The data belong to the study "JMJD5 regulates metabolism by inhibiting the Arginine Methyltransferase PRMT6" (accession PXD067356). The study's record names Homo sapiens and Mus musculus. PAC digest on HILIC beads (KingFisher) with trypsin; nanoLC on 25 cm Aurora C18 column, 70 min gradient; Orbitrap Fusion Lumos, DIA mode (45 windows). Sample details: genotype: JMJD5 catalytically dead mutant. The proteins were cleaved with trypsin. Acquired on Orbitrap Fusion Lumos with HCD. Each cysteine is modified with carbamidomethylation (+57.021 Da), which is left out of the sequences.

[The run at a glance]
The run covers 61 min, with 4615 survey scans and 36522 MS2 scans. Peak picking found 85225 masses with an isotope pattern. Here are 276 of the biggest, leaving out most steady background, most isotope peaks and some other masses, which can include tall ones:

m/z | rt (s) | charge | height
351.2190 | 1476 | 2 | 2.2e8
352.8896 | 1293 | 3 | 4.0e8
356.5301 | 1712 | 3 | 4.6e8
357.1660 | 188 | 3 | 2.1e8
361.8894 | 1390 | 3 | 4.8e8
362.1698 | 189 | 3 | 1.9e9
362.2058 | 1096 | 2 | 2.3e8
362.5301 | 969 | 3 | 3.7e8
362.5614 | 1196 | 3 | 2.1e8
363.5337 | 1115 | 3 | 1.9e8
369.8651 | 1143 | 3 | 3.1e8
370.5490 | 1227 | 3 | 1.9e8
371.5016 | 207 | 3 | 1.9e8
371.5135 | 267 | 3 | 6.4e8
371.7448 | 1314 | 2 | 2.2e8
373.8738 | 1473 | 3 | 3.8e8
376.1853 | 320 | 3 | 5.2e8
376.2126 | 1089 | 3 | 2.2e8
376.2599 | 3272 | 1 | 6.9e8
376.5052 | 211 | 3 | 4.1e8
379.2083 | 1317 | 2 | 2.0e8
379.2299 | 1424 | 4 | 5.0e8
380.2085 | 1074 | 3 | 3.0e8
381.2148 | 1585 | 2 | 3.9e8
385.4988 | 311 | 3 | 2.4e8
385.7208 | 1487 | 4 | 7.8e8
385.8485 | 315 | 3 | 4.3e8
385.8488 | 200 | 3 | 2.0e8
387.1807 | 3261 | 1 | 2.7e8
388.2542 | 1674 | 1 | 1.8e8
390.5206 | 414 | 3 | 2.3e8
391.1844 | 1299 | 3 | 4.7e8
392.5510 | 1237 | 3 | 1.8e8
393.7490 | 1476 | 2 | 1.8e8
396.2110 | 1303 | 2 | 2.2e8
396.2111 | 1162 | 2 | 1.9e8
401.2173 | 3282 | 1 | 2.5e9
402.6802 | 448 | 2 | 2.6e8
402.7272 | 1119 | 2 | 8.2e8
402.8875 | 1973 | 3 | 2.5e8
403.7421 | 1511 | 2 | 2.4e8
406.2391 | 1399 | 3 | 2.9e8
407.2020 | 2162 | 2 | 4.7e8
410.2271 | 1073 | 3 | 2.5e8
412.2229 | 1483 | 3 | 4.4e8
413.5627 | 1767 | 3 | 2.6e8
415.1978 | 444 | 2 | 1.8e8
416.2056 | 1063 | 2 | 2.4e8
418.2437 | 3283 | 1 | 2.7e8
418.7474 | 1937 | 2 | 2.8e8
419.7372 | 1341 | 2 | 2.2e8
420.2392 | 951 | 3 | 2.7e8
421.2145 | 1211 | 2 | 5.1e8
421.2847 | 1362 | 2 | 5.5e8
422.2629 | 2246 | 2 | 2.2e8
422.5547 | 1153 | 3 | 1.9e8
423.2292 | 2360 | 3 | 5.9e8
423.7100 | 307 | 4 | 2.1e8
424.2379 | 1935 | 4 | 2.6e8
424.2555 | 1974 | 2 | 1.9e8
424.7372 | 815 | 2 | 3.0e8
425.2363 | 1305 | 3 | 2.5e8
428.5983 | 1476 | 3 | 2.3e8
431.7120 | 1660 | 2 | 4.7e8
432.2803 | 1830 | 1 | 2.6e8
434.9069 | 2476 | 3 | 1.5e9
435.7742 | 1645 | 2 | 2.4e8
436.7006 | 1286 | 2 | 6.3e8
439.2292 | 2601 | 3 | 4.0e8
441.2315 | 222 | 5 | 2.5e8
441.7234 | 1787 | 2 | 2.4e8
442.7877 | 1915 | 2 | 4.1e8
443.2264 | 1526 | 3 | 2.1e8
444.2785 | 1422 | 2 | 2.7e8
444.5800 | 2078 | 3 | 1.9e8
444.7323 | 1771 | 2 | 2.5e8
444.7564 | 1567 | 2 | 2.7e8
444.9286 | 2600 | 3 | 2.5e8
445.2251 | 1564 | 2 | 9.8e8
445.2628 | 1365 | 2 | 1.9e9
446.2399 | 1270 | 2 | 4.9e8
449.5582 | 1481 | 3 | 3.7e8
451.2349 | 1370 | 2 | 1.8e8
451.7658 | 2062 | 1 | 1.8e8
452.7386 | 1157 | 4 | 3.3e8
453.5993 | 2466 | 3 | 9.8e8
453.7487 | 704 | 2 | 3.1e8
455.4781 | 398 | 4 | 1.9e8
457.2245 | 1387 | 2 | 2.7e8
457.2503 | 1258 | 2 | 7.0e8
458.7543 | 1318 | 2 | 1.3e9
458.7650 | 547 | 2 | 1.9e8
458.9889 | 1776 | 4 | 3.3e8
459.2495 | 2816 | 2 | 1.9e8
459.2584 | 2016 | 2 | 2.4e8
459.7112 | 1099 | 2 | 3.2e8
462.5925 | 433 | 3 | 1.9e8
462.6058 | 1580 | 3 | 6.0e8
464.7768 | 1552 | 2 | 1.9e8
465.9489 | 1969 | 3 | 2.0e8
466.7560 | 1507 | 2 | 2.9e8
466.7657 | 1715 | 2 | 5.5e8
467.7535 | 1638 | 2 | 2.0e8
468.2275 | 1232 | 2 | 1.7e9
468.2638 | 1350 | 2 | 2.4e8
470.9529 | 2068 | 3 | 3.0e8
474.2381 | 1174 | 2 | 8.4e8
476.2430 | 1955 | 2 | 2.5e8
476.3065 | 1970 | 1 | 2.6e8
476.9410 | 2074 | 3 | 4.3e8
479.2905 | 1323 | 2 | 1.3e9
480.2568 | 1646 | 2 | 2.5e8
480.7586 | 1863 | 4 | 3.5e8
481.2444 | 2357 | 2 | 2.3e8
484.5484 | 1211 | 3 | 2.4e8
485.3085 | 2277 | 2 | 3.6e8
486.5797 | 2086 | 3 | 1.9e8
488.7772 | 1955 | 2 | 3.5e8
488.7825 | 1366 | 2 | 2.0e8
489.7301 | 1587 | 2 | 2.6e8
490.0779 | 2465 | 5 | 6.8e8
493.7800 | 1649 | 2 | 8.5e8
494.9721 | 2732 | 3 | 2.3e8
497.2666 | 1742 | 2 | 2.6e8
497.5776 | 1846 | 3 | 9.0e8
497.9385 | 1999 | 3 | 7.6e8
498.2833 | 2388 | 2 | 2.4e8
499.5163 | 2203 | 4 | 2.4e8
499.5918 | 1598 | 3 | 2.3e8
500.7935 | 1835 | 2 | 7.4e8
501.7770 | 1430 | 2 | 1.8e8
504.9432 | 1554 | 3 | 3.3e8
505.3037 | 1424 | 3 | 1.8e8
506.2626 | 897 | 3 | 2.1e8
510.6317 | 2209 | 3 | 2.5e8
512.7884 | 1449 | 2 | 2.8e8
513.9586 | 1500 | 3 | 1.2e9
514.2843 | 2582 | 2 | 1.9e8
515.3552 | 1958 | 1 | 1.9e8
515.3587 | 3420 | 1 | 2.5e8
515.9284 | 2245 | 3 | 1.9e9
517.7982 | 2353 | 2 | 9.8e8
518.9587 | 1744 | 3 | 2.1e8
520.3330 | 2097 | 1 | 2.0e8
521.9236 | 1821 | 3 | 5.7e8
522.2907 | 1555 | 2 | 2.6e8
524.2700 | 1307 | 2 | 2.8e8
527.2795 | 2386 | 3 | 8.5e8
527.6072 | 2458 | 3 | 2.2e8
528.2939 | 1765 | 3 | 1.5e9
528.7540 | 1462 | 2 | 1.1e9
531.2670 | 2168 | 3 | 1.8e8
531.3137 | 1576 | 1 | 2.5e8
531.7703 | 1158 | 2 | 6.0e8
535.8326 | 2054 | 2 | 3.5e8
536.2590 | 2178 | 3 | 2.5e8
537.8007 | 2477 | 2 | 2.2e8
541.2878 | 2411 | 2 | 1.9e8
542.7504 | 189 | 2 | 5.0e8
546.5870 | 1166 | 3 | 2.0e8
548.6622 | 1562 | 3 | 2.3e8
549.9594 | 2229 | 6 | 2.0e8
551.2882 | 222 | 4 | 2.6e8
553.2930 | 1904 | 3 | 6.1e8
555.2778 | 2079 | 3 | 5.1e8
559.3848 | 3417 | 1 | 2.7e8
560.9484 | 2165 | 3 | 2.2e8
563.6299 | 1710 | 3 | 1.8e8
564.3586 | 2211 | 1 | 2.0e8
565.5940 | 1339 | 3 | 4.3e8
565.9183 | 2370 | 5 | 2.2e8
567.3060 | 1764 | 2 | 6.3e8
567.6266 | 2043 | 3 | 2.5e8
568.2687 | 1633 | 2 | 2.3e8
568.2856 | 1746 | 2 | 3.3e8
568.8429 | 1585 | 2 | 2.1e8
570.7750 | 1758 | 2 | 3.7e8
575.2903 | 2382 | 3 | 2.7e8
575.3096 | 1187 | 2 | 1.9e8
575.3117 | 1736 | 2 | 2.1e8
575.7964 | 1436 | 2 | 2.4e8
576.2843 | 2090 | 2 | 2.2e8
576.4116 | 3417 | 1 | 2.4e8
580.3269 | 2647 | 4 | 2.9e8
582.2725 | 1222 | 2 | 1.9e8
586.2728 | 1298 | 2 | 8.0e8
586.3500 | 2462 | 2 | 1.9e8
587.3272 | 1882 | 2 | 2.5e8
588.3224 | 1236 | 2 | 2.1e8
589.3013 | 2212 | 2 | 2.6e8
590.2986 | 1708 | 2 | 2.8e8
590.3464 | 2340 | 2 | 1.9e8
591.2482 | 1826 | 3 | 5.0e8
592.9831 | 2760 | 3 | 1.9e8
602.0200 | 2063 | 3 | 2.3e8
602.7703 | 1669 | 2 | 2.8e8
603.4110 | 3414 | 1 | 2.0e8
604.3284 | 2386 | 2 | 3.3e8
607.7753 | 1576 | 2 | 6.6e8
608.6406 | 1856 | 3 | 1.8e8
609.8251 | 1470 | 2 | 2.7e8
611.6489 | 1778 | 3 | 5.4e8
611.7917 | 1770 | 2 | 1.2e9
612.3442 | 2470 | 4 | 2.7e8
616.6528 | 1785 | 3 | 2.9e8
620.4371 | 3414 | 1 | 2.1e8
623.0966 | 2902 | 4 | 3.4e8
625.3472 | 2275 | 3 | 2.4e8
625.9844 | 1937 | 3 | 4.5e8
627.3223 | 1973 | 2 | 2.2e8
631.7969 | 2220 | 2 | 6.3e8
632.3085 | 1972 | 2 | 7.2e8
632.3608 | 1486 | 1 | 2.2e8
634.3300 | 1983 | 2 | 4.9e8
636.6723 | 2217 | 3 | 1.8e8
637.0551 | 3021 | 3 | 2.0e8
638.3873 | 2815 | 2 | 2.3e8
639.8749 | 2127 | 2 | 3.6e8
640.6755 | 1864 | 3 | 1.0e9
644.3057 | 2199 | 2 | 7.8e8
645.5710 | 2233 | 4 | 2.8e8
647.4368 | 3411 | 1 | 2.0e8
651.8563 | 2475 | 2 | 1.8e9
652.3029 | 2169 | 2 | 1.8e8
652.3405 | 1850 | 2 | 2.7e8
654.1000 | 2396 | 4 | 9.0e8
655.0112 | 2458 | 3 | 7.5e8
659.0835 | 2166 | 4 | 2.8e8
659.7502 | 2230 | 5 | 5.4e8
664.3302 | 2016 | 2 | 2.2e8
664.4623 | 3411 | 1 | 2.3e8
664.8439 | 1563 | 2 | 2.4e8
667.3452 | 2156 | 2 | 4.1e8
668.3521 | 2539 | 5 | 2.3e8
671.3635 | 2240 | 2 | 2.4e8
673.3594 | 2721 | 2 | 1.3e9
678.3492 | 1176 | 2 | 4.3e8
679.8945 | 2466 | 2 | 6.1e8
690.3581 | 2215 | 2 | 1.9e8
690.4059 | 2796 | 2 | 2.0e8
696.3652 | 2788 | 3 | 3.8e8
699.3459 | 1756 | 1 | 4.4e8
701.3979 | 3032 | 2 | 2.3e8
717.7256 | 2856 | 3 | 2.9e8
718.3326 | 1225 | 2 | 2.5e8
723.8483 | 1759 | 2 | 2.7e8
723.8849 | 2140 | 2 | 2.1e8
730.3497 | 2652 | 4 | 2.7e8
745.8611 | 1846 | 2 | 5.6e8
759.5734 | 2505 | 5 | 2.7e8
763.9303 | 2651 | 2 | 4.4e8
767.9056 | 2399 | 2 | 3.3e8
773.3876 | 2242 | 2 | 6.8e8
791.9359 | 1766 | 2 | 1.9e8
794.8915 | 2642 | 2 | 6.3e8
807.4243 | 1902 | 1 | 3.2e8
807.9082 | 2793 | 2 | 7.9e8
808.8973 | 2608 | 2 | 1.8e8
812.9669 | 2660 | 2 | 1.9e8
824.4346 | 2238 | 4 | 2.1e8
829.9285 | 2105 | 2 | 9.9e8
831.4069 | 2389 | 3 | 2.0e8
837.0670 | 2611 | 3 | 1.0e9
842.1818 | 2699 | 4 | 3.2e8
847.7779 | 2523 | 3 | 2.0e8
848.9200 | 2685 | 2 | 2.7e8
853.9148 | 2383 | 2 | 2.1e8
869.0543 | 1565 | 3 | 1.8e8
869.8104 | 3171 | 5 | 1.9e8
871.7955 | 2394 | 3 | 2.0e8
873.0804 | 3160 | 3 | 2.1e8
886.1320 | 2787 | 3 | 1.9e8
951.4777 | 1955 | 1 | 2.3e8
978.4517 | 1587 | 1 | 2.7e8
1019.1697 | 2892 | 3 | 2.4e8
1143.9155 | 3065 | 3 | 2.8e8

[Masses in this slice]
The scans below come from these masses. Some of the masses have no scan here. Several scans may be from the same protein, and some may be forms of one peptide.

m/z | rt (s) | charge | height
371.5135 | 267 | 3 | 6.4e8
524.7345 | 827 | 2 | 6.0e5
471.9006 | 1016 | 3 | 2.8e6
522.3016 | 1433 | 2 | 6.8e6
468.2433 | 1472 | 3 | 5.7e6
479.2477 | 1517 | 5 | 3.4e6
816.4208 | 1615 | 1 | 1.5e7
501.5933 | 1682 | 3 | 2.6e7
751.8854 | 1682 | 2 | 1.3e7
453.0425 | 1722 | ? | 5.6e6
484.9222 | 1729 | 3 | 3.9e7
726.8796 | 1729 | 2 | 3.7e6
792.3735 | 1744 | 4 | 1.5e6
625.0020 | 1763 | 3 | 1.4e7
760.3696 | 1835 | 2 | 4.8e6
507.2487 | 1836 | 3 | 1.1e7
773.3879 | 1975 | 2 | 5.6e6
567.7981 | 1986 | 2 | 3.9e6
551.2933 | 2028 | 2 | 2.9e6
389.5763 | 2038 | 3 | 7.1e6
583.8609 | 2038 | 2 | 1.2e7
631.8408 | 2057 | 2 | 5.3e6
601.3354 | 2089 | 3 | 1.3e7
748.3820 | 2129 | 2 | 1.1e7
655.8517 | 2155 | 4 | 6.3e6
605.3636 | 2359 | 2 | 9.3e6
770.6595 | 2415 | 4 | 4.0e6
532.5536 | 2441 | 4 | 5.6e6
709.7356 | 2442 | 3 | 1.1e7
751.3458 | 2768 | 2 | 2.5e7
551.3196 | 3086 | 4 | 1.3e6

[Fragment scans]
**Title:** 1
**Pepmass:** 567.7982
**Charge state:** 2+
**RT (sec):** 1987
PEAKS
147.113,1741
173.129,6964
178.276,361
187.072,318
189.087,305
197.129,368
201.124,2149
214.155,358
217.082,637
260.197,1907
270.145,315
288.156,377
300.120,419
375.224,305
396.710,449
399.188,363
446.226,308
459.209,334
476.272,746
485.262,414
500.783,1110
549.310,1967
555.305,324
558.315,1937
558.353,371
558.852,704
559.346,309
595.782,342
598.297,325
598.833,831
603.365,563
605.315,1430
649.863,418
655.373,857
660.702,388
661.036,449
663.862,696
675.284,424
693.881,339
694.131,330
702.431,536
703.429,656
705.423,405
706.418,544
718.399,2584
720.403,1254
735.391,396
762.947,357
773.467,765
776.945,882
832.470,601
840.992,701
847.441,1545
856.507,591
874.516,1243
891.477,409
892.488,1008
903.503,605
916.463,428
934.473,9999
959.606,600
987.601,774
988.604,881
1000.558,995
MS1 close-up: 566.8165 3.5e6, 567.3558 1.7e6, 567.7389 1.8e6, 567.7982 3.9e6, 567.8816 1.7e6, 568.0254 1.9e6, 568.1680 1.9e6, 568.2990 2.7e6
Proposed peptide: SLSELETDIK - 99%
Assignments: 147.113 [y1], 173.129 [a2], 189.087 [internal-SE-28], 201.124 [b2], 217.082 [internal-SE], 260.197 [y2], 270.145 [b3-18], 288.156 [b3], 375.224 [y3], 399.188 [b4-18], 459.209 [internal-SELE], 476.272 [y4], 605.315 [y5], 718.399 [y6], 847.441 [y7], 916.463 [y8-18], 934.473 [y8]
Probable co-eluting peptide: RLLGYVATLK (2+), giving 603.365 [b5], 702.431 [b6], 773.467 [b7], 874.516 [b8], 987.601 [b9]

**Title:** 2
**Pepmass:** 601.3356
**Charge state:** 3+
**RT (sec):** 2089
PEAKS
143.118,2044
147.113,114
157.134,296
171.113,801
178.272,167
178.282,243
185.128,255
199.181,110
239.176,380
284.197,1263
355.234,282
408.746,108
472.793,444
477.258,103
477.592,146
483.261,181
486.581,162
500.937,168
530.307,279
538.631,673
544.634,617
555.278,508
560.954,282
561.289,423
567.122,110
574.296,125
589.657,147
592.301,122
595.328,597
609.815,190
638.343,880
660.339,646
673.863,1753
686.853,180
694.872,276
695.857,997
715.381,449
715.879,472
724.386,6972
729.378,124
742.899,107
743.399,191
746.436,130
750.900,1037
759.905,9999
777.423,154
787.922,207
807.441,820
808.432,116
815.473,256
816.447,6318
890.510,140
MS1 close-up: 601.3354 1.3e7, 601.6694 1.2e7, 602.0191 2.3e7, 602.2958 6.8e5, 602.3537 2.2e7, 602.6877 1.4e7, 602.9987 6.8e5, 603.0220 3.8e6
Proposed peptide: GLLATASEDRSVRIWK - 95%; alternatively GLLATASEDRSVRLWK - 5%
Assignments (top candidate): 143.118 [a2], 147.113 [y1], 157.134 [internal-LA-28], 171.113 [b2], 185.128 [internal-LA], 284.197 [b3], 355.234 [b4], 472.793 [y7(2+)], 530.307 [y8(2+)], 544.634 [y14(3+)], 592.301 [b12-17(2+)], 595.328 [prec-18(3+)], 638.343 [y10(2+)], 673.863 [y11(2+)], 715.381 [y12-18(2+)], 715.879 [y12-17(2+)], 724.386 [y12(2+)], 743.399 [b8], 750.900 [y13-18(2+)], 759.905 [y13(2+)], 807.441 [y14-18(2+)], 816.447 [y14(2+)]

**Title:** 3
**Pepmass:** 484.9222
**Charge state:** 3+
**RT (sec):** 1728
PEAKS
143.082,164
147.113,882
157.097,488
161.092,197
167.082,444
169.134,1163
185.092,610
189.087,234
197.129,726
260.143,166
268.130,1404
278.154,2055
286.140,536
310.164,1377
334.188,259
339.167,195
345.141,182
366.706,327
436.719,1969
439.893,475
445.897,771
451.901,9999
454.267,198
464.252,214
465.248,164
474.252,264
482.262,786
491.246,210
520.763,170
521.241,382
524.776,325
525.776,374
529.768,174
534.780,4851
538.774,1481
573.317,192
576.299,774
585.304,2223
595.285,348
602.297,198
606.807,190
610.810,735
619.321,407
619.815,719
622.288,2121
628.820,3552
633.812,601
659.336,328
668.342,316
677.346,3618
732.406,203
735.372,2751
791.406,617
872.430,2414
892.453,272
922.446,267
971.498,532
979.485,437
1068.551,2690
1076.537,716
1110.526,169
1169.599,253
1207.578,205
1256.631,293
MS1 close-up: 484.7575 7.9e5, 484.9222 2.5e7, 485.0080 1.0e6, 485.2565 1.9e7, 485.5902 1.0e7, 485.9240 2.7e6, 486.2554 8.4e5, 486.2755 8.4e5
Proposed peptide: VPSTPVHLTNEMK - 99%
Assignments: 147.113 [y1], 157.097 [internal-PS-28], 161.092 [internal-ST-28], 167.082 [internal-PS-18], 169.134 [a2], 185.092 [internal-PS], 189.087 [internal-ST], 197.129 [b2], 260.143 [y2-18], 268.130 [internal-PST-18], 278.154 [y2], 286.140 [internal-PST], 334.188 [internal-PVH], 345.141 [internal-TNE], 436.719 [y7(2+)], 451.901 [y12(3+)], 454.267 [a5], 464.252 [b5-18], 482.262 [b5], 521.241 [y4], 525.776 [y9-18(2+)], 534.780 [y9(2+)], 576.299 [y10-18(2+)], 585.304 [y10(2+)], 619.321 [internal-PSTPVH], 619.815 [y11-18(2+)], 622.288 [y5], 628.820 [y11(2+)], 668.342 [y12-18(2+)], 677.346 [y12(2+)], 735.372 [y6], 872.430 [y7], 971.498 [y8], 1068.551 [y9], 1169.599 [y10], 1256.631 [y11]

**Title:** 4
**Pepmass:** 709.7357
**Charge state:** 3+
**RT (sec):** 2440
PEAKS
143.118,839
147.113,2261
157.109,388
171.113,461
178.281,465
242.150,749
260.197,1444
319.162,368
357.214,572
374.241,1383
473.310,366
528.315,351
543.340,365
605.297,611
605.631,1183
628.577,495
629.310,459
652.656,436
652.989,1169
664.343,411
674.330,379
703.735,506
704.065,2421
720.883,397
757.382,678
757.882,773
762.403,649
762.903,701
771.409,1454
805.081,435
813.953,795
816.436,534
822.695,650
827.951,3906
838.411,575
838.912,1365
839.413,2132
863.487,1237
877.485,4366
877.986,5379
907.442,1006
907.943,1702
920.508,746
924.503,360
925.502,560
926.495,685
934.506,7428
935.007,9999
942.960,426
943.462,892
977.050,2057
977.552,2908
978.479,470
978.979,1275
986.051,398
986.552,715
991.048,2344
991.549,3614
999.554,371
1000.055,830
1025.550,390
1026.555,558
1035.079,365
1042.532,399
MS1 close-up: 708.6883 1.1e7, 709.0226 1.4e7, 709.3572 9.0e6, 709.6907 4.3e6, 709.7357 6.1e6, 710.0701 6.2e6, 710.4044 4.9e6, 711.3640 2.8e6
Proposed peptide: RWSIVSSPEREITLVNLK - 99%
Assignments: 147.113 [y1], 260.197 [y2], 357.214 [y3-17], 374.241 [y3], 473.310 [y4], 543.340 [y9(2+)], 664.343 [b11(2+)], 703.735 [prec-18(3+)], 704.065 [prec-17(3+)], 720.883 [b12(2+)], 762.403 [b13-18(2+)], 762.903 [b13-18(2+) M+1], 771.409 [b13(2+)], 816.436 [b7], 827.951 [b14(2+)], 877.485 [b15(2+)], 877.986 [b15(2+) M+1], 925.502 [b16-18(2+)], 934.506 [b16(2+)], 935.007 [b16(2+) M+1], 977.050 [y17-18(2+)], 977.552 [y17-18(2+) M+1], 986.051 [y17(2+)], 986.552 [y17(2+) M+1], 991.048 [b17(2+)], 991.549 [b17(2+) M+1], 1042.532 [b9]

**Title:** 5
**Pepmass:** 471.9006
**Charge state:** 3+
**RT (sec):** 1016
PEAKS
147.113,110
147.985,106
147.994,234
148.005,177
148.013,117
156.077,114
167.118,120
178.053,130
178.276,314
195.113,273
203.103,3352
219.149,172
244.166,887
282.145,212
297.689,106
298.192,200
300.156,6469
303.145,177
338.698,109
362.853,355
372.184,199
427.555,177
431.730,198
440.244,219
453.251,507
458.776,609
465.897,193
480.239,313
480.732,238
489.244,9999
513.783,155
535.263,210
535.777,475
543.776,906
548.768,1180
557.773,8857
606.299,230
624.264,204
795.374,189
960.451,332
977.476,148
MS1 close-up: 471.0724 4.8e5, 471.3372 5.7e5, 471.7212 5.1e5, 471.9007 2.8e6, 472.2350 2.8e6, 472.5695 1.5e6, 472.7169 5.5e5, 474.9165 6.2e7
Proposed peptide: YRSIRGEDHPPS - 90%
Assignments: 167.118 [internal-PP-28], 195.113 [internal-PP], 203.103 [y2], 282.145 [y3-18], 300.156 [y3], 303.145 [b2-17], 338.698 [b5(2+)], 431.730 [b7(2+)], 465.897 [prec-18(3+)], 480.239 [b8-18(2+)], 480.732 [b8-17(2+)], 489.244 [b8(2+)], 548.768 [b9-18(2+)], 557.773 [b9(2+)], 606.299 [b10(2+)], 960.451 [b8-17], 977.476 [b8]

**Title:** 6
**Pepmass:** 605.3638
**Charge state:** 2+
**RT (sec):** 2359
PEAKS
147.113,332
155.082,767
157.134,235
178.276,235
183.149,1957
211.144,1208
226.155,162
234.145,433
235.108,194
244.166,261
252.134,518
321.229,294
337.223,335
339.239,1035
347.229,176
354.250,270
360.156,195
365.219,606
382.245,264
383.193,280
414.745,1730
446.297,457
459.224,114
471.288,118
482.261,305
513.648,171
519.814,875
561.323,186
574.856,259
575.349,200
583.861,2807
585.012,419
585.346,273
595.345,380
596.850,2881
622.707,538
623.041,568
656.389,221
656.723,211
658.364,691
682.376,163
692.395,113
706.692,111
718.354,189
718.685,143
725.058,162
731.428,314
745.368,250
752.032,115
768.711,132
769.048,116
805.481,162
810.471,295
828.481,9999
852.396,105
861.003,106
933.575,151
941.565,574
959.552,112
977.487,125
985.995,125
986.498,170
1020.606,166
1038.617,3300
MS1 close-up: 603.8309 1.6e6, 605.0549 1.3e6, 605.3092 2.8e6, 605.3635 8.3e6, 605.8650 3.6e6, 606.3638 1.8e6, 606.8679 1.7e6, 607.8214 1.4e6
Proposed peptide: [Carbamyl]-KPIPGIDVLSK - 90%
Assignments: 147.113 [y1], 155.082 [internal-PG], 183.149 [internal-PI-28], 211.144 [internal-PI], 234.145 [y2], 252.134 [b2-17], 347.229 [y3], 354.250 [a3], 365.219 [b3-17], 382.245 [b3], 383.193 [internal-PGID], 414.745 [y8(2+)], 446.297 [y4], 471.288 [y9(2+)], 482.261 [internal-PGIDV], 519.814 [y10(2+)], 561.323 [y5], 595.345 [internal-PGIDVL], 596.850 [prec-17(2+)], 731.428 [y7], 810.471 [y8-18], 828.481 [y8], 941.565 [y9], 959.552 [b9-17], 1020.606 [y10-18], 1038.617 [y10]

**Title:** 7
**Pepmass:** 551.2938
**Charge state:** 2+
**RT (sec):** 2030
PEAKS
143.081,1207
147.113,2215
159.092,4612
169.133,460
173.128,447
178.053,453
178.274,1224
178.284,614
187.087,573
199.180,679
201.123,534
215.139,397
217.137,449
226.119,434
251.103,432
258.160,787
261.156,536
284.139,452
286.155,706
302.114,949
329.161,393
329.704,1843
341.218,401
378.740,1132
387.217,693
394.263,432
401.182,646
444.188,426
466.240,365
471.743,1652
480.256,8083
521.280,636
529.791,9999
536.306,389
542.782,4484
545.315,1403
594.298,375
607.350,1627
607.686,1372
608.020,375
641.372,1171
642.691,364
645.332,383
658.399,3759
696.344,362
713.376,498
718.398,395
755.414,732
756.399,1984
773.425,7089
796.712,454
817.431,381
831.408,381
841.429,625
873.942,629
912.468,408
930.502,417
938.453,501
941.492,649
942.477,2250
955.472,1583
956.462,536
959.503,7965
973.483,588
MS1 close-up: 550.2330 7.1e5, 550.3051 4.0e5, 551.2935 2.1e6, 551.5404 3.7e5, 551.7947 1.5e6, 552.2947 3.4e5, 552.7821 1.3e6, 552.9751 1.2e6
Proposed peptide: [Carbamyl]-VWDLRQNK - 85%; alternatively something else - 15%
Assignments: 143.081 [b1], 147.113 [y1], 159.092 [immonium W], 261.156 [y2], 302.114 [internal-WD], 329.161 [b2], 329.704 [y5(2+)], 387.217 [y6(2+)], 444.188 [b3], 471.743 [y7-17(2+)], 480.256 [y7(2+)], 542.782 [prec-17(2+)], 545.315 [y4], 641.372 [y5-17], 658.399 [y5], 696.344 [b5-17], 713.376 [b5], 755.414 [y6-18], 756.399 [y6-17], 773.425 [y6], 841.429 [b6], 938.453 [b7-17], 941.492 [y7-18], 942.477 [y7-17], 955.472 [b7], 959.503 [y7]

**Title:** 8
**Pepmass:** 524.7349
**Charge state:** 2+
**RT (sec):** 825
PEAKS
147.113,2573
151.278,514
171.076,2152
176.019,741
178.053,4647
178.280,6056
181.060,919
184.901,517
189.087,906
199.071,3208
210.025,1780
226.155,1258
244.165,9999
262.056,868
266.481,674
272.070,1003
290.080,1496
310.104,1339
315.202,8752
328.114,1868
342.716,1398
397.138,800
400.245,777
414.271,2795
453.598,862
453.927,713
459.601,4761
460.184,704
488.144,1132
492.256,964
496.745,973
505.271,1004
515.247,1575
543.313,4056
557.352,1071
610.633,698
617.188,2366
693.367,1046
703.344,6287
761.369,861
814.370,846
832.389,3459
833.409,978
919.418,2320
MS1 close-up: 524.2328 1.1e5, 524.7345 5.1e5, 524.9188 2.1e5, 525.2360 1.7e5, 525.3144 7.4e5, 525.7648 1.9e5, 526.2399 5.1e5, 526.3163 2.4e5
Proposed peptide: ESECEVAPK - 99%
Assignments: 147.113 [y1], 189.087 [a2], 199.071 [b2-18], 226.155 [y2-18], 244.165 [y2], 272.070 [internal-EC-18], 290.080 [internal-EC], 315.202 [y3], 328.114 [b3-18], 414.271 [y4], 460.184 [internal-CEVA], 488.144 [b4-18], 543.313 [y5], 617.188 [b5-18], 703.344 [y6], 814.370 [y7-18], 832.389 [y7], 919.418 [y8]

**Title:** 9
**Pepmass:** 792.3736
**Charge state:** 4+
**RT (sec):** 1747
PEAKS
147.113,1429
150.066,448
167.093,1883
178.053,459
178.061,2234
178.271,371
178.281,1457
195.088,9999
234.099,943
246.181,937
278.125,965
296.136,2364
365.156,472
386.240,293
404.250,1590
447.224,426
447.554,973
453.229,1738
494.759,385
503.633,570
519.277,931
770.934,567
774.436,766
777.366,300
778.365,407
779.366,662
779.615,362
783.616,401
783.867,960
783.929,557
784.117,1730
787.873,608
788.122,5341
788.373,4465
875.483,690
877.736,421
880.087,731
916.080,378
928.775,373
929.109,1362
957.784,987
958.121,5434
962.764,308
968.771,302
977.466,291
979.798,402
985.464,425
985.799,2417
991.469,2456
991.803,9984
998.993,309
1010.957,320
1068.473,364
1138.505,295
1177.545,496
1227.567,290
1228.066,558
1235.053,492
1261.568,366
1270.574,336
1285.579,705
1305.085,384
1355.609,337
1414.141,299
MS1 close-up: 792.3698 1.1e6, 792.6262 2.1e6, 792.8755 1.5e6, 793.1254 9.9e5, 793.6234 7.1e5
Proposed peptide: GHTSFVNSCYPARRGPQLVCTGSDDGTVK - 90%
Assignments: 147.113 [y1], 167.093 [a2], 195.088 [b2], 246.181 [y2], 278.125 [b3-18], 296.136 [b3], 365.156 [b4-18], 386.240 [y4-18], 404.250 [y4], 519.277 [y5], 778.365 [y8], 787.873 [prec-18(4+)], 788.122 [prec-17(4+)], 788.373 [prec-17(4+) M+1], 928.775 [y25(3+)], 957.784 [y26(3+)], 991.469 [y27(3+)], 998.993 [y19-17(2+)], 1138.505 [y11]

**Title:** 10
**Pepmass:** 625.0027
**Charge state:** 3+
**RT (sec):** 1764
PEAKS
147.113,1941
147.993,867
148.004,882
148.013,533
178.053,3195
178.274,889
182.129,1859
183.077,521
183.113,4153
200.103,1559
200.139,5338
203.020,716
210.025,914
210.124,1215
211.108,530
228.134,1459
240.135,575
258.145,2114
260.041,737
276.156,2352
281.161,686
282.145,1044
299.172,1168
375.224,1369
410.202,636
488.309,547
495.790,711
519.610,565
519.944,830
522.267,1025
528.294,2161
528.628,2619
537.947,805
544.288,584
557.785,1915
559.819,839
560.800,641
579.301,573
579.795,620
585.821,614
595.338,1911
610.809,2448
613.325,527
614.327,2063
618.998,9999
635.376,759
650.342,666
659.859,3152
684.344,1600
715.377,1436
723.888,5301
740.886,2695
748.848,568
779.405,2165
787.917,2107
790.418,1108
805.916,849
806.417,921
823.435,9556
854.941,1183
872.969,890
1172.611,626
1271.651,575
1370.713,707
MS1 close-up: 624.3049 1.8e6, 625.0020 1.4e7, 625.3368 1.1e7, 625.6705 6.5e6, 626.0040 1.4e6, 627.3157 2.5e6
Proposed peptide: QVAQQEAQRAQFLVEK - 99%
Assignments: 147.113 [y1], 200.103 [internal-AQ], 200.139 [a2], 210.124 [b2-18], 211.108 [b2-17], 228.134 [b2], 258.145 [y2-18], 276.156 [y2], 281.161 [b3-18], 282.145 [b3-17], 299.172 [b3], 375.224 [y3], 410.202 [b4-17], 488.309 [y4], 495.790 [y8(2+)], 559.819 [y9(2+)], 595.338 [y10(2+)], 610.809 [b11-18(2+)], 618.998 [prec-18(3+)], 635.376 [y5], 659.859 [y11(2+)], 715.377 [y12-17(2+)], 723.888 [y12(2+)], 740.886 [b13-18(2+)], 779.405 [y13-17(2+)], 787.917 [y13(2+)], 790.418 [b14-18(2+)], 823.435 [y14(2+)], 854.941 [b15-18(2+)], 872.969 [y15(2+)]

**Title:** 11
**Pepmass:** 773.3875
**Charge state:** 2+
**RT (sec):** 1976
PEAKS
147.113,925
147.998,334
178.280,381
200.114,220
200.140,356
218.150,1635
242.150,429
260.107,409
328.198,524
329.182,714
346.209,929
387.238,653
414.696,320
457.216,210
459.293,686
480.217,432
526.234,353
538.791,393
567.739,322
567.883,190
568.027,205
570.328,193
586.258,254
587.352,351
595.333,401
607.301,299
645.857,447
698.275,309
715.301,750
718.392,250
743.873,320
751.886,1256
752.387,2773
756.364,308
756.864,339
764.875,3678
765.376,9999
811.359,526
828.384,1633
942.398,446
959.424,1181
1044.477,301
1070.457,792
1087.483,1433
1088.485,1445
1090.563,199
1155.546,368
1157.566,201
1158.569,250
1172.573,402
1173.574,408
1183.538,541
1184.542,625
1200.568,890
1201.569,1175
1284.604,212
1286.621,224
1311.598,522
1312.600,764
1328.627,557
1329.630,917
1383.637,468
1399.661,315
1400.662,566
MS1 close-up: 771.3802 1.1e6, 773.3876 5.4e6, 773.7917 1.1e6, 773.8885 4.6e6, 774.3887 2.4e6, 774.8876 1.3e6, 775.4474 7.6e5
Proposed peptide: [Carbamyl]-RQEEELMQLQAK - 80%; alternatively something else - 20%
Assignments: 147.113 [y1], 200.114 [b1], 200.140 [y2-18], 218.150 [y2], 242.150 [internal-QL], 260.107 [internal-MQ], 328.198 [y3-18], 329.182 [y3-17], 346.209 [y3], 414.696 [b6(2+)], 457.216 [b3], 459.293 [y4], 480.217 [b7(2+)], 570.328 [y5-17], 586.258 [b4], 587.352 [y5], 698.275 [b5-17], 715.301 [b5], 718.392 [y6], 764.875 [prec-17(2+)], 811.359 [b6-17], 828.384 [b6], 942.398 [b7-17], 959.424 [b7], 1070.457 [b8-17], 1087.483 [b8], 1088.485 [b8 M+1], 1172.573 [a9], 1173.574 [a9 M+1], 1183.538 [b9-17], 1184.542 [b9-17 M+1], 1200.568 [b9], 1201.569 [y10-17], 1311.598 [b10-17], 1312.600 [b10-17 M+1], 1328.627 [b10], 1329.630 [y11-17], 1399.661 [b11]

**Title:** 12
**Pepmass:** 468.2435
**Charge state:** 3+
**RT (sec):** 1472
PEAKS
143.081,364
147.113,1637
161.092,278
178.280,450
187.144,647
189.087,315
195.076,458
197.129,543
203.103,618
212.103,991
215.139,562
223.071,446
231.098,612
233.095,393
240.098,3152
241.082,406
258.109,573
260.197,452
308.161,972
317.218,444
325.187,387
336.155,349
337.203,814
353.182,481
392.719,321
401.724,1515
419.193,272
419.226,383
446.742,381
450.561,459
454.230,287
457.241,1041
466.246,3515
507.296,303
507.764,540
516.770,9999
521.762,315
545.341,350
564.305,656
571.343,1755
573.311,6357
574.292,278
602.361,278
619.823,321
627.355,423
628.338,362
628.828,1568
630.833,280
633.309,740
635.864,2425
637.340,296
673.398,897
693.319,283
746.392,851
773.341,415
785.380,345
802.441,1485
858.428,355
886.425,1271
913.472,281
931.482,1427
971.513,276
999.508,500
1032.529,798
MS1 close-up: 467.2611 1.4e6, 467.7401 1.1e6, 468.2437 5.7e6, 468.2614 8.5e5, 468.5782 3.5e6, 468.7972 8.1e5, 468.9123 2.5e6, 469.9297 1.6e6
Proposed peptide: EQLTEEAREGIK - 99%
Assignments: 147.113 [y1], 187.144 [internal-LT-28], 197.129 [internal-LT-18], 203.103 [internal-TE-28], 215.139 [internal-LT], 231.098 [internal-TE], 240.098 [b2-18], 241.082 [b2-17], 258.109 [b2], 260.197 [y2], 317.218 [y3], 337.203 [y6(2+)], 353.182 [b3-18], 392.719 [y7-18(2+)], 401.724 [y7(2+)], 454.230 [b4-18], 457.241 [y8-18(2+)], 466.246 [y8(2+)], 507.764 [y9-18(2+)], 516.770 [y9(2+)], 564.305 [y10-18(2+)], 573.311 [y10(2+)], 602.361 [y5], 628.338 [y11-18(2+)], 628.828 [y11-17(2+)], 637.340 [y11(2+)], 673.398 [y6], 802.441 [y7], 913.472 [y8-18], 931.482 [y8], 1032.529 [y9]

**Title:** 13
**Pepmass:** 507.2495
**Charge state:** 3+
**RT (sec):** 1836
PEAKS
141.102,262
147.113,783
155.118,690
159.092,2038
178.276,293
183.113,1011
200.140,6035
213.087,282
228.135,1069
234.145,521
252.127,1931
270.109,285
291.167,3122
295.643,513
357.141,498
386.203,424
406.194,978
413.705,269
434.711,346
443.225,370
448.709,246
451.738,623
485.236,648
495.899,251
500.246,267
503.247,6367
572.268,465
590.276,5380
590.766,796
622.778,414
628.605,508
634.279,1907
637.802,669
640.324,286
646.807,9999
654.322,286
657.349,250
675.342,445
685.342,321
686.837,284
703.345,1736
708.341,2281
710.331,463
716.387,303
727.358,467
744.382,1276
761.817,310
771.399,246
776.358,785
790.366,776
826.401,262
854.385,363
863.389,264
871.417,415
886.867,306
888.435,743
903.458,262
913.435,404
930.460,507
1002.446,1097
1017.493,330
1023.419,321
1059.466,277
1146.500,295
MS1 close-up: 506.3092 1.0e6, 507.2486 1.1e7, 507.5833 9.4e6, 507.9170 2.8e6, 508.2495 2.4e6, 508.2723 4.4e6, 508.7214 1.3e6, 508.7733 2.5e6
Proposed peptide: NLLRCSWSPDGSK - 99%
Assignments: 147.113 [y1], 159.092 [immonium W], 200.140 [a2], 213.087 [internal-PD], 228.135 [b2], 234.145 [y2], 252.127 [y5(2+)], 270.109 [internal-PDG], 291.167 [y3], 295.643 [y6(2+)], 357.141 [internal-SPDG], 406.194 [y4], 485.236 [y5-18], 500.246 [b8-18(2+)], 503.247 [y5], 572.268 [y6-18], 590.276 [y6], 637.802 [y11-18(2+)], 640.324 [b5-17], 646.807 [y11(2+)], 657.349 [b5], 703.345 [y12(2+)], 716.387 [a6], 727.358 [b6-17], 744.382 [b6], 776.358 [y7], 863.389 [y8], 913.435 [b7-17], 930.460 [b7], 1017.493 [b8], 1023.419 [y9]

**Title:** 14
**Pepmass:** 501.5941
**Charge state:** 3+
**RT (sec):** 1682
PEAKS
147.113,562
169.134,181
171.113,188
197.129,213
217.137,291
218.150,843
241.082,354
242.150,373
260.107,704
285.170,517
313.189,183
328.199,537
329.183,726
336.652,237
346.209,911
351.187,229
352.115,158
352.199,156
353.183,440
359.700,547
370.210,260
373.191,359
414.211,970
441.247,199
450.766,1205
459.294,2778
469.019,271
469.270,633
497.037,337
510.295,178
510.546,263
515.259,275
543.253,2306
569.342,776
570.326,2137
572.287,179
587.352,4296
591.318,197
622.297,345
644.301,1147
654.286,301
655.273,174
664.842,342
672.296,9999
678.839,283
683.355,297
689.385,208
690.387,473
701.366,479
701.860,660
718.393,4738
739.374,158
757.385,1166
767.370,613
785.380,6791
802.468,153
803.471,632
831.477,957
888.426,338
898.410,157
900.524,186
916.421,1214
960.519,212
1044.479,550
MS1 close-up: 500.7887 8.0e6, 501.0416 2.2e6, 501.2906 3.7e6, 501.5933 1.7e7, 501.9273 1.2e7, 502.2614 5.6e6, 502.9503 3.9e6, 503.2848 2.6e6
Proposed peptide: RQEEELMQLQAK - 99%
Assignments: 147.113 [y1], 218.150 [y2], 242.150 [internal-QL], 260.107 [internal-MQ], 285.170 [b2], 313.189 [internal-LQA], 328.199 [y3-18], 329.183 [y3-17], 336.652 [b5(2+)], 346.209 [y3], 351.187 [y6-17(2+)], 359.700 [y6(2+)], 370.210 [internal-QLQ], 373.191 [internal-LMQ], 414.211 [b3], 441.247 [internal-QLQA], 459.294 [y4], 515.259 [a4], 543.253 [b4], 570.326 [y5-17], 587.352 [y5], 644.301 [a5], 654.286 [b5-18], 655.273 [b5-17], 672.296 [b5], 678.839 [b11(2+)], 701.366 [y6-17], 718.393 [y6], 757.385 [a6], 767.370 [b6-18], 785.380 [b6], 831.477 [y7], 888.426 [a7], 898.410 [b7-18], 916.421 [b7], 960.519 [y8], 1044.479 [b8]

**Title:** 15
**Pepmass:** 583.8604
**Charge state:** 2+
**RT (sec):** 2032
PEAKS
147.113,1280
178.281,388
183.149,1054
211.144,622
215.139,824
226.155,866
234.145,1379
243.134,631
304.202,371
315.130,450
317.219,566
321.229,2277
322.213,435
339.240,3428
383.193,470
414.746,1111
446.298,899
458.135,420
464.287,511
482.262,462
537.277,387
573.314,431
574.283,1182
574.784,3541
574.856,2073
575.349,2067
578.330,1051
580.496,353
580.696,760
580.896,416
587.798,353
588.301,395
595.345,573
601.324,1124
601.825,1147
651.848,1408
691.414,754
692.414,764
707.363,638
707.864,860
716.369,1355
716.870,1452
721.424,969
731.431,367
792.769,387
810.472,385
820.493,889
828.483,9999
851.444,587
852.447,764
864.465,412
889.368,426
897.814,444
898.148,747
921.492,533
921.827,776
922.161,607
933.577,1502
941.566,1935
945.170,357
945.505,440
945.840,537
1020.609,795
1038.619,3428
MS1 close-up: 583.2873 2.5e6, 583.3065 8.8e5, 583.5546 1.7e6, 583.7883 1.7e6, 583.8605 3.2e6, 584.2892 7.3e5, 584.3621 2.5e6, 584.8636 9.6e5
Compared with scan 6, the neutral mass is about 43.01 Da lighter. The peaks in common include scan 6's y1, y2, y4, y7, y8, y8(2+), y9 and y10. Moved by the same mass: scan 6's b3 to 339.240.
Proposed peptide: KPIPGIDVLSK - 99%
Assignments: 147.113 [y1], 183.149 [internal-PI-28], 211.144 [internal-PI], 226.155 [b2], 234.145 [y2], 321.229 [b3-18], 322.213 [b3-17], 339.240 [b3], 383.193 [internal-PGID], 414.746 [y8(2+)], 446.298 [y4], 482.262 [internal-PGIDV], 574.856 [prec-18(2+)], 575.349 [prec-17(2+)], 595.345 [internal-PGIDVL], 721.424 [b7], 731.431 [y7], 810.472 [y8-18], 820.493 [b8], 828.483 [y8], 933.577 [b9], 941.566 [y9], 1020.609 [b10], 1038.619 [y10]

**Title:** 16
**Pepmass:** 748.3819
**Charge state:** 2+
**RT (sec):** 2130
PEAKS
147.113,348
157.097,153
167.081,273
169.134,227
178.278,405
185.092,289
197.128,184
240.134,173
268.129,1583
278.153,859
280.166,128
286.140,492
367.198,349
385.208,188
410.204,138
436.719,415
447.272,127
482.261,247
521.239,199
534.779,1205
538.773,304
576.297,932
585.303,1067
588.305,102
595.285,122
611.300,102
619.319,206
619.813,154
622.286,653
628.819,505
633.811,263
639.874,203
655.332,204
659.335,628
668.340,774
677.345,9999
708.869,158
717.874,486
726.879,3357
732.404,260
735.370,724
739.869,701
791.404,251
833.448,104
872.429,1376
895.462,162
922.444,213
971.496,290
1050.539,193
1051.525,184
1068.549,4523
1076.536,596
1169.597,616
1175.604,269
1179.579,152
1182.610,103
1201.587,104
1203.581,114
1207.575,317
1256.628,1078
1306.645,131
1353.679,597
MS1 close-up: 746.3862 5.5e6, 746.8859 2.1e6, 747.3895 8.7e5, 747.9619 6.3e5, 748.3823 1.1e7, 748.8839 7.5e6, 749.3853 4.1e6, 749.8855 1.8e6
Relative to scan 3, the neutral mass is about 43.00 Da heavier. The peaks in common include scan 3's y8, y9, y9(2+), y10, y10(2+), y11, y11(2+) and y12(2+). Moved by the same mass: that scan's b2 to 240.134.
Proposed peptide: [Carbamyl]-VPSTPVHLTNEMK - 90%
Assignments: 147.113 [y1], 157.097 [internal-PS-28], 167.081 [internal-PS-18], 169.134 [internal-PV-28], 185.092 [internal-PS], 197.128 [internal-PV], 240.134 [b2], 268.129 [internal-PST-18], 278.153 [y2], 286.140 [internal-PST], 385.208 [internal-STPV], 410.204 [b4-18], 436.719 [y7(2+)], 447.272 [internal-PVHL], 482.261 [internal-PSTPV], 521.239 [y4], 534.779 [y9(2+)], 576.297 [y10-18(2+)], 585.303 [y10(2+)], 619.319 [internal-PSTPVH], 619.813 [y11-18(2+)], 622.286 [y5], 628.819 [y11(2+)], 668.340 [y12-18(2+)], 677.345 [y12(2+)], 735.370 [y6], 739.869 [prec-17(2+)], 872.429 [y7], 971.496 [y8], 1050.539 [y9-18], 1051.525 [y9-17], 1068.549 [y9], 1169.597 [y10], 1201.587 [b11-17], 1256.628 [y11], 1353.679 [y12]

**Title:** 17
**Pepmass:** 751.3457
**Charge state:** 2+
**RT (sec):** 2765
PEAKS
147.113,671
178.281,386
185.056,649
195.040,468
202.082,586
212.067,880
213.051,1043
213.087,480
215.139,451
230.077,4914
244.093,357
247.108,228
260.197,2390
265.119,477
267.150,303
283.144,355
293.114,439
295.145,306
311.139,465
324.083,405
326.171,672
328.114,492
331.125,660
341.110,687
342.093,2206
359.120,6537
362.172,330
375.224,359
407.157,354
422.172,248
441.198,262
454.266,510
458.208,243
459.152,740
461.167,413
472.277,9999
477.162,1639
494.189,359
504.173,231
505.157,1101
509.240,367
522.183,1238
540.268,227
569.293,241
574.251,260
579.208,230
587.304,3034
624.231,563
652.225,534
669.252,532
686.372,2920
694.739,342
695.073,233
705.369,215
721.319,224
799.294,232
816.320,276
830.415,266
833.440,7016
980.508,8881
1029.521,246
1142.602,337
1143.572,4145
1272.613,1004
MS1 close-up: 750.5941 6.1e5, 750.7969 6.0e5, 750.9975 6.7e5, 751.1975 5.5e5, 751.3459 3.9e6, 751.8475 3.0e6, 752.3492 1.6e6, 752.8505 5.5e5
Proposed peptide: DNEYFFVDPDLK - 99%
Assignments: 147.113 [y1], 202.082 [a2], 212.067 [b2-18], 213.051 [b2-17], 213.087 [internal-DP], 230.077 [b2], 244.093 [internal-NE], 260.197 [y2], 265.119 [internal-EY-28], 267.150 [internal-FF-28], 283.144 [internal-YF-28], 293.114 [internal-EY], 295.145 [internal-FF], 311.139 [internal-YF], 326.171 [internal-PDL], 328.114 [internal-DPD], 331.125 [a3], 341.110 [b3-18], 342.093 [b3-17], 359.120 [b3], 362.172 [internal-FVD], 375.224 [y3], 407.157 [internal-NEY], 441.198 [internal-DPDL], 454.266 [y4-18], 458.208 [internal-YFF], 472.277 [y4], 494.189 [a4], 504.173 [b4-18], 505.157 [b4-17], 509.240 [internal-FFVD], 522.183 [b4], 569.293 [y5-18], 587.304 [y5], 652.225 [b5-17], 669.252 [b5], 686.372 [y6], 799.294 [b6-17], 816.320 [b6], 833.440 [y7], 980.508 [y8], 1143.572 [y9], 1272.613 [y10]

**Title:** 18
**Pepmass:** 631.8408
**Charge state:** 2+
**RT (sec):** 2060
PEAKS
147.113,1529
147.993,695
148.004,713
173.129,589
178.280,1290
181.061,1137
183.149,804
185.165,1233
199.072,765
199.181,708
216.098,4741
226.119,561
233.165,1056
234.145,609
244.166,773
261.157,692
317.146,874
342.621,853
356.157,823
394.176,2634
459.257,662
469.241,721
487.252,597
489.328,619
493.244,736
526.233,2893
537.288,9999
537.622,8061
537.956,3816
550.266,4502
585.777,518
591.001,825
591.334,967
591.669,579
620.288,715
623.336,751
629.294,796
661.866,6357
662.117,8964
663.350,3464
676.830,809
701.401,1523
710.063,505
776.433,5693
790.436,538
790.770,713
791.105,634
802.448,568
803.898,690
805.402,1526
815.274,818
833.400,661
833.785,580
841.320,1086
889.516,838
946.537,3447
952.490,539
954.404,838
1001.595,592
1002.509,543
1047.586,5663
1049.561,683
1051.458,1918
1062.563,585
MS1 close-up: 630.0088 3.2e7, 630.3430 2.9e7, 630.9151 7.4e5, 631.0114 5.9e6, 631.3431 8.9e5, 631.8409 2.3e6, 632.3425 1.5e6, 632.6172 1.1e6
Proposed peptide: SQTGILLGVCSK - 99%
Assignments: 147.113 [y1], 199.072 [b2-17], 216.098 [b2], 234.145 [y2], 317.146 [b3], 356.157 [b4-18], 394.176 [y3], 459.257 [a5], 469.241 [b5-18], 487.252 [b5], 493.244 [y4], 550.266 [y5], 663.350 [y6], 776.433 [y7], 889.516 [y8], 946.537 [y9], 1047.586 [y10]

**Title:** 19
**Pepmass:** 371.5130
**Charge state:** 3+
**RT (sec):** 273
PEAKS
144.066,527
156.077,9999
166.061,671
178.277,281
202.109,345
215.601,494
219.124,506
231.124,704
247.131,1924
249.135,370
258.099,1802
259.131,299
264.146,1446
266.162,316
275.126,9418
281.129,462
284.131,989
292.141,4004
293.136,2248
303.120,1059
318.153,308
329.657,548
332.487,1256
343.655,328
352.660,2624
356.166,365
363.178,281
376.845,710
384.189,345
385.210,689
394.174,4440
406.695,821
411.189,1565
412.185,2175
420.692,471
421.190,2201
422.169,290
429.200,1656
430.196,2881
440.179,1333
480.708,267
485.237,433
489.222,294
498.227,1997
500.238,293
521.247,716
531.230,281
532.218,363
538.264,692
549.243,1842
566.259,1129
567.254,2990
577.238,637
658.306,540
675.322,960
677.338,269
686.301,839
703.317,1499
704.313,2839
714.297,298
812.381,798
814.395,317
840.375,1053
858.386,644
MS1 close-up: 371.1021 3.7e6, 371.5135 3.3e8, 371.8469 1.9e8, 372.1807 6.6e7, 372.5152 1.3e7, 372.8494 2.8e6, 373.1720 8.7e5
Proposed peptide: ASAAHQDWAR - 60%; alternatively something else - 40%
Assignments: 275.126 [b6-17(2+)], 406.695 [y6(2+)], 521.247 [y9(2+)], 549.243 [b6-17], 675.322 [y5], 812.381 [y6]

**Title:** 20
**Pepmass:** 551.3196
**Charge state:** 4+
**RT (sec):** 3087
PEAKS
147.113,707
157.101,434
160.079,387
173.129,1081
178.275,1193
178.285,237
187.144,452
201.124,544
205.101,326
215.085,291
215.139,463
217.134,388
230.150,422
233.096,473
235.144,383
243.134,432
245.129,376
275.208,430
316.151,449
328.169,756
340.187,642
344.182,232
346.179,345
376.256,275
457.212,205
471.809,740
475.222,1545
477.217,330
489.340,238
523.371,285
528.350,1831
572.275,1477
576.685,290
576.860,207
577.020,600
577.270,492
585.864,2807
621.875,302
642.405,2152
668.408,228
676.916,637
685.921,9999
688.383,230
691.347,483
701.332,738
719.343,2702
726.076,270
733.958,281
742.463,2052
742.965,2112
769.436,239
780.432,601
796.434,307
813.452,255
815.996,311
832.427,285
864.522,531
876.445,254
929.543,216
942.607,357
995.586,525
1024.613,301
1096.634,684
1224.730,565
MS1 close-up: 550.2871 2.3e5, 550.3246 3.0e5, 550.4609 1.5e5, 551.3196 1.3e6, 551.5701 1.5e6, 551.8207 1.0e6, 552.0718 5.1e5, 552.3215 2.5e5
Proposed peptide: MTIEPFISLDLPRSILTKK - 99%
Assignments: 147.113 [y1], 173.129 [internal-IS-28], 187.144 [internal-TI-28], 201.124 [internal-IS], 205.101 [a2], 215.085 [b2-18], 215.139 [internal-TI], 217.134 [internal-PF-28], 230.150 [internal-TK], 233.096 [b2], 243.134 [internal-IE], 245.129 [internal-PF], 275.208 [y2], 316.151 [internal-SLD], 328.169 [b3-18], 340.187 [internal-IEP], 344.182 [internal-TIE], 346.179 [b3], 376.256 [y3], 457.212 [b4-18], 471.809 [y8(2+)], 475.222 [b4], 489.340 [y4], 528.350 [y9(2+)], 572.275 [b5], 576.685 [y15(3+)], 576.860 [y10-18(2+)], 577.020 [y15(3+) M+1], 585.864 [y10(2+)], 642.405 [y11(2+)], 668.408 [internal-PRSILT], 676.916 [y12-18(2+)], 685.921 [y12(2+)], 691.347 [a6], 701.332 [b6-18], 719.343 [b6], 733.958 [y13-17(2+)], 742.463 [y13(2+)], 742.965 [y13(2+) M+1], 815.996 [y14(2+)], 832.427 [b7], 864.522 [y15(2+)], 942.607 [y8]

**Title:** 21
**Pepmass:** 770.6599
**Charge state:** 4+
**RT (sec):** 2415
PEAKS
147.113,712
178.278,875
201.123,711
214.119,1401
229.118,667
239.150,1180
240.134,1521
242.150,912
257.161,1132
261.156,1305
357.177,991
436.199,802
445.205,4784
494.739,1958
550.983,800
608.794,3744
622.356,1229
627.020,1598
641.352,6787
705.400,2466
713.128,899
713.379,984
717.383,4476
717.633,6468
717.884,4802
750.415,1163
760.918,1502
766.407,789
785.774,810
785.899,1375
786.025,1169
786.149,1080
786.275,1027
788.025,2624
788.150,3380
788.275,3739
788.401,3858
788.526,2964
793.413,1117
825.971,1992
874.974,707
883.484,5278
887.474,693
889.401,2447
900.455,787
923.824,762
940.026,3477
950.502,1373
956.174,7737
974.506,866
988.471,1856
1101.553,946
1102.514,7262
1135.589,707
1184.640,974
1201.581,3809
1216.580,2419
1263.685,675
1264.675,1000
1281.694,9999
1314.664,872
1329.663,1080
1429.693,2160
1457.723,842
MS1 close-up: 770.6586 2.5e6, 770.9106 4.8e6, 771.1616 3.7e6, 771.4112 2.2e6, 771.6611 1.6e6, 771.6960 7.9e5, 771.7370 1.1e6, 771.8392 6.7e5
Proposed peptide: [Carbamyl]-GLPTGRSSTSDVLDIQKPPLSHQTFLNK - 45%; alternatively something else - 55%
Assignments: 147.113 [y1], 201.123 [internal-LS], 214.119 [b2], 229.118 [internal-LD], 242.150 [internal-IQ], 257.161 [internal-QK], 261.156 [y2], 357.177 [internal-DIQ], 550.983 [y14(3+)], 622.356 [y5], 627.020 [y16(3+)], 641.352 [y11(2+)], 705.400 [y12(2+)], 717.383 [y26(4+)], 717.633 [y26(4+) M+1], 717.884 [y26(4+) M+2], 750.415 [y6], 760.918 [y13-17(2+)], 766.407 [prec-17(4+)], 825.971 [y14(2+)], 874.974 [y15-17(2+)], 883.484 [y15(2+)], 887.474 [y7], 900.455 [b9], 923.824 [y25(3+)], 940.026 [y16(2+)], 956.174 [y26(3+)], 974.506 [y8], 1102.514 [b11], 1184.640 [y10], 1201.581 [b12], 1263.685 [y11-18], 1264.675 [y11-17], 1281.694 [y11], 1314.664 [b13], 1429.693 [b14]

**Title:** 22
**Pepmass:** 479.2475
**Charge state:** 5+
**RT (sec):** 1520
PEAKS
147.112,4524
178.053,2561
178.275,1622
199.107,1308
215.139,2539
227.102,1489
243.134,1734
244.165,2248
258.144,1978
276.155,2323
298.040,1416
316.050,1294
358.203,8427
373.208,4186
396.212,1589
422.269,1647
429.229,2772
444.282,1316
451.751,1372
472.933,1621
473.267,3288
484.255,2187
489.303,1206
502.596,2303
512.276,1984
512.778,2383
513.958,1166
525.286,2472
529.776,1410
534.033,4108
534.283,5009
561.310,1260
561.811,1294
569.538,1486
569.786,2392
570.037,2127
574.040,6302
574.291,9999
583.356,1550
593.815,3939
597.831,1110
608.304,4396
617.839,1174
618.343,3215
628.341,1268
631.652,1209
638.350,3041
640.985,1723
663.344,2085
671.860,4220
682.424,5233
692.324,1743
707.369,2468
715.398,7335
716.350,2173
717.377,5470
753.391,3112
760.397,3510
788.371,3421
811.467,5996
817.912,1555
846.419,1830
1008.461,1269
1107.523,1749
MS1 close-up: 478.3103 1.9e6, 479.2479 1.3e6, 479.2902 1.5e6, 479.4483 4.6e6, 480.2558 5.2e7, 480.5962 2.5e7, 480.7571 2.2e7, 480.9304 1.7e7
Proposed peptide: VCQRLTEYGVHFHRVHPEK - 99%
Assignments: 147.112 [y1], 258.144 [y2-18], 276.155 [y2], 373.208 [y3], 396.212 [y9(3+)], 451.751 [y7(2+)], 502.596 [y12(3+)], 525.286 [y8(2+)], 593.815 [y9(2+)], 663.344 [y11-17(2+)], 671.860 [y11(2+)], 753.391 [y12(2+)], 817.912 [y13(2+)], 1107.523 [b9]

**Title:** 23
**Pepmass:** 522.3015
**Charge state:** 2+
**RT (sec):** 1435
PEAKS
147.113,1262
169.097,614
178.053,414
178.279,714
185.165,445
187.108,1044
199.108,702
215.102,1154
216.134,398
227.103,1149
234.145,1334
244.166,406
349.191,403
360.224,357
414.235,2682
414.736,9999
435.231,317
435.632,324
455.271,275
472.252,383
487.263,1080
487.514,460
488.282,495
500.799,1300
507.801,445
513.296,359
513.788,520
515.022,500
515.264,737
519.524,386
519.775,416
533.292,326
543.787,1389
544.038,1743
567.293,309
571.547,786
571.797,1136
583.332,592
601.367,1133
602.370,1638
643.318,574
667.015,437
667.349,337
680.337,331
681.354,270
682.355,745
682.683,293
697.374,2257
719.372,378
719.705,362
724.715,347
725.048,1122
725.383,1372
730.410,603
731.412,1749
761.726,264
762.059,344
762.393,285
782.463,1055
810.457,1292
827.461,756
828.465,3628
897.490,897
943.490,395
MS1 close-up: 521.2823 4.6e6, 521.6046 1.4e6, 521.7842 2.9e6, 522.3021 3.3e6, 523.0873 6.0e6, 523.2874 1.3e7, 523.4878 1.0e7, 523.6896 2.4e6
Proposed peptide: [Carbamyl]-IRAAQNISK - 55%; alternatively something else - 45%
Assignments: 147.113 [y1], 216.134 [y2-18], 234.145 [y2], 349.191 [b6(2+)], 455.271 [b4], 513.296 [prec-18(2+)], 513.788 [prec-17(2+)], 583.332 [b5], 697.374 [b6], 782.463 [a7], 810.457 [b7], 897.490 [b8]

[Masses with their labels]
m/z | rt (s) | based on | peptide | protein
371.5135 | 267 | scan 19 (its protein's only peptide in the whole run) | ASAAHQDWAR (uncertain) | FNDC11, if the peptide is right (rests on one peptide)
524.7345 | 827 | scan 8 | ESECEVAPK | CPAP
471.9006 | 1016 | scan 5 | YRSIRGEDHPPS | MED10
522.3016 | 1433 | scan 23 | [Carbamyl]-IRAAQNISK (uncertain) | PHB2, if the peptide is right
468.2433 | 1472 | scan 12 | EQLTEEAREGIK | DNAJB11
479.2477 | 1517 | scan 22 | VCQRLTEYGVHFHRVHPEK | PTPN13
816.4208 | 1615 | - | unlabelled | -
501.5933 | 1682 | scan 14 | RQEEELMQLQAK | PTPN13
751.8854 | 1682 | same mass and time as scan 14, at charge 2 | RQEEELMQLQAK | PTPN13
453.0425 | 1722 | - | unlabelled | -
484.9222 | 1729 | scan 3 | VPSTPVHLTNEMK | PTPN13
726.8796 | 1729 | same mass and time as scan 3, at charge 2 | VPSTPVHLTNEMK | PTPN13
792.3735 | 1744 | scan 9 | GHTSFVNSCYPARRGPQLVCTGSDDGTVK | SNRNP40
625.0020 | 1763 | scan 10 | QVAQQEAQRAQFLVEK | PHB2
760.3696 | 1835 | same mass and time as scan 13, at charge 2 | NLLRCSWSPDGSK | SNRNP40
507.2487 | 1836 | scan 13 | NLLRCSWSPDGSK | SNRNP40
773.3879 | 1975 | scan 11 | [Carbamyl]-RQEEELMQLQAK (uncertain) | PTPN13, if the peptide is right
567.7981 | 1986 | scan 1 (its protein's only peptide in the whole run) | SLSELETDIK | MRS2 (rests on one peptide)
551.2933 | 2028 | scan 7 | [Carbamyl]-VWDLRQNK | SNRNP40
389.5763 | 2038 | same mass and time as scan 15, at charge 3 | KPIPGIDVLSK | PTPN13
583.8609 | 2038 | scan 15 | KPIPGIDVLSK | PTPN13
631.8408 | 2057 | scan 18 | SQTGILLGVCSK | PTPN13
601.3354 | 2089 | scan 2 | GLLATASEDRSVRIWK | WDR6
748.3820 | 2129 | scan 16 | [Carbamyl]-VPSTPVHLTNEMK | PTPN13
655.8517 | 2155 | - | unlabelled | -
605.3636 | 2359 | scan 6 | [Carbamyl]-KPIPGIDVLSK | PTPN13
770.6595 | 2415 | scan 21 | [Carbamyl]-GLPTGRSSTSDVLDIQKPPLSHQTFLNK (only a guess) | PTPN13, if the peptide is right
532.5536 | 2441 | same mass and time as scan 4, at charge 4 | RWSIVSSPEREITLVNLK | PTPN13
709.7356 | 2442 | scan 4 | RWSIVSSPEREITLVNLK | PTPN13
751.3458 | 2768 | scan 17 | DNEYFFVDPDLK | PTPN13
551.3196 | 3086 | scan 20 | MTIEPFISLDLPRSILTKK | PTPN13

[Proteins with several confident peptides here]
- Scans 3, 4, 6, 14, 15, 16, 17, 18, 20 and 22: 8 peptides of Tyrosine-protein phosphatase non-receptor type 13 (PTPN13, Q12923). These scans cover residues 285-295, 482-493, 546-564, 620-631, 769-787, 789-800, 1080-1097 and 1185-1197 of its 2485 residues. Scans 11 and 21 may belong here too.
- Scans 7, 9 and 13: 3 peptides of U5 small nuclear ribonucleoprotein 40 kDa protein (SNRNP40, Q96DI7). These scans cover residues 149-177, 219-226 and 287-299 of its 357 residues.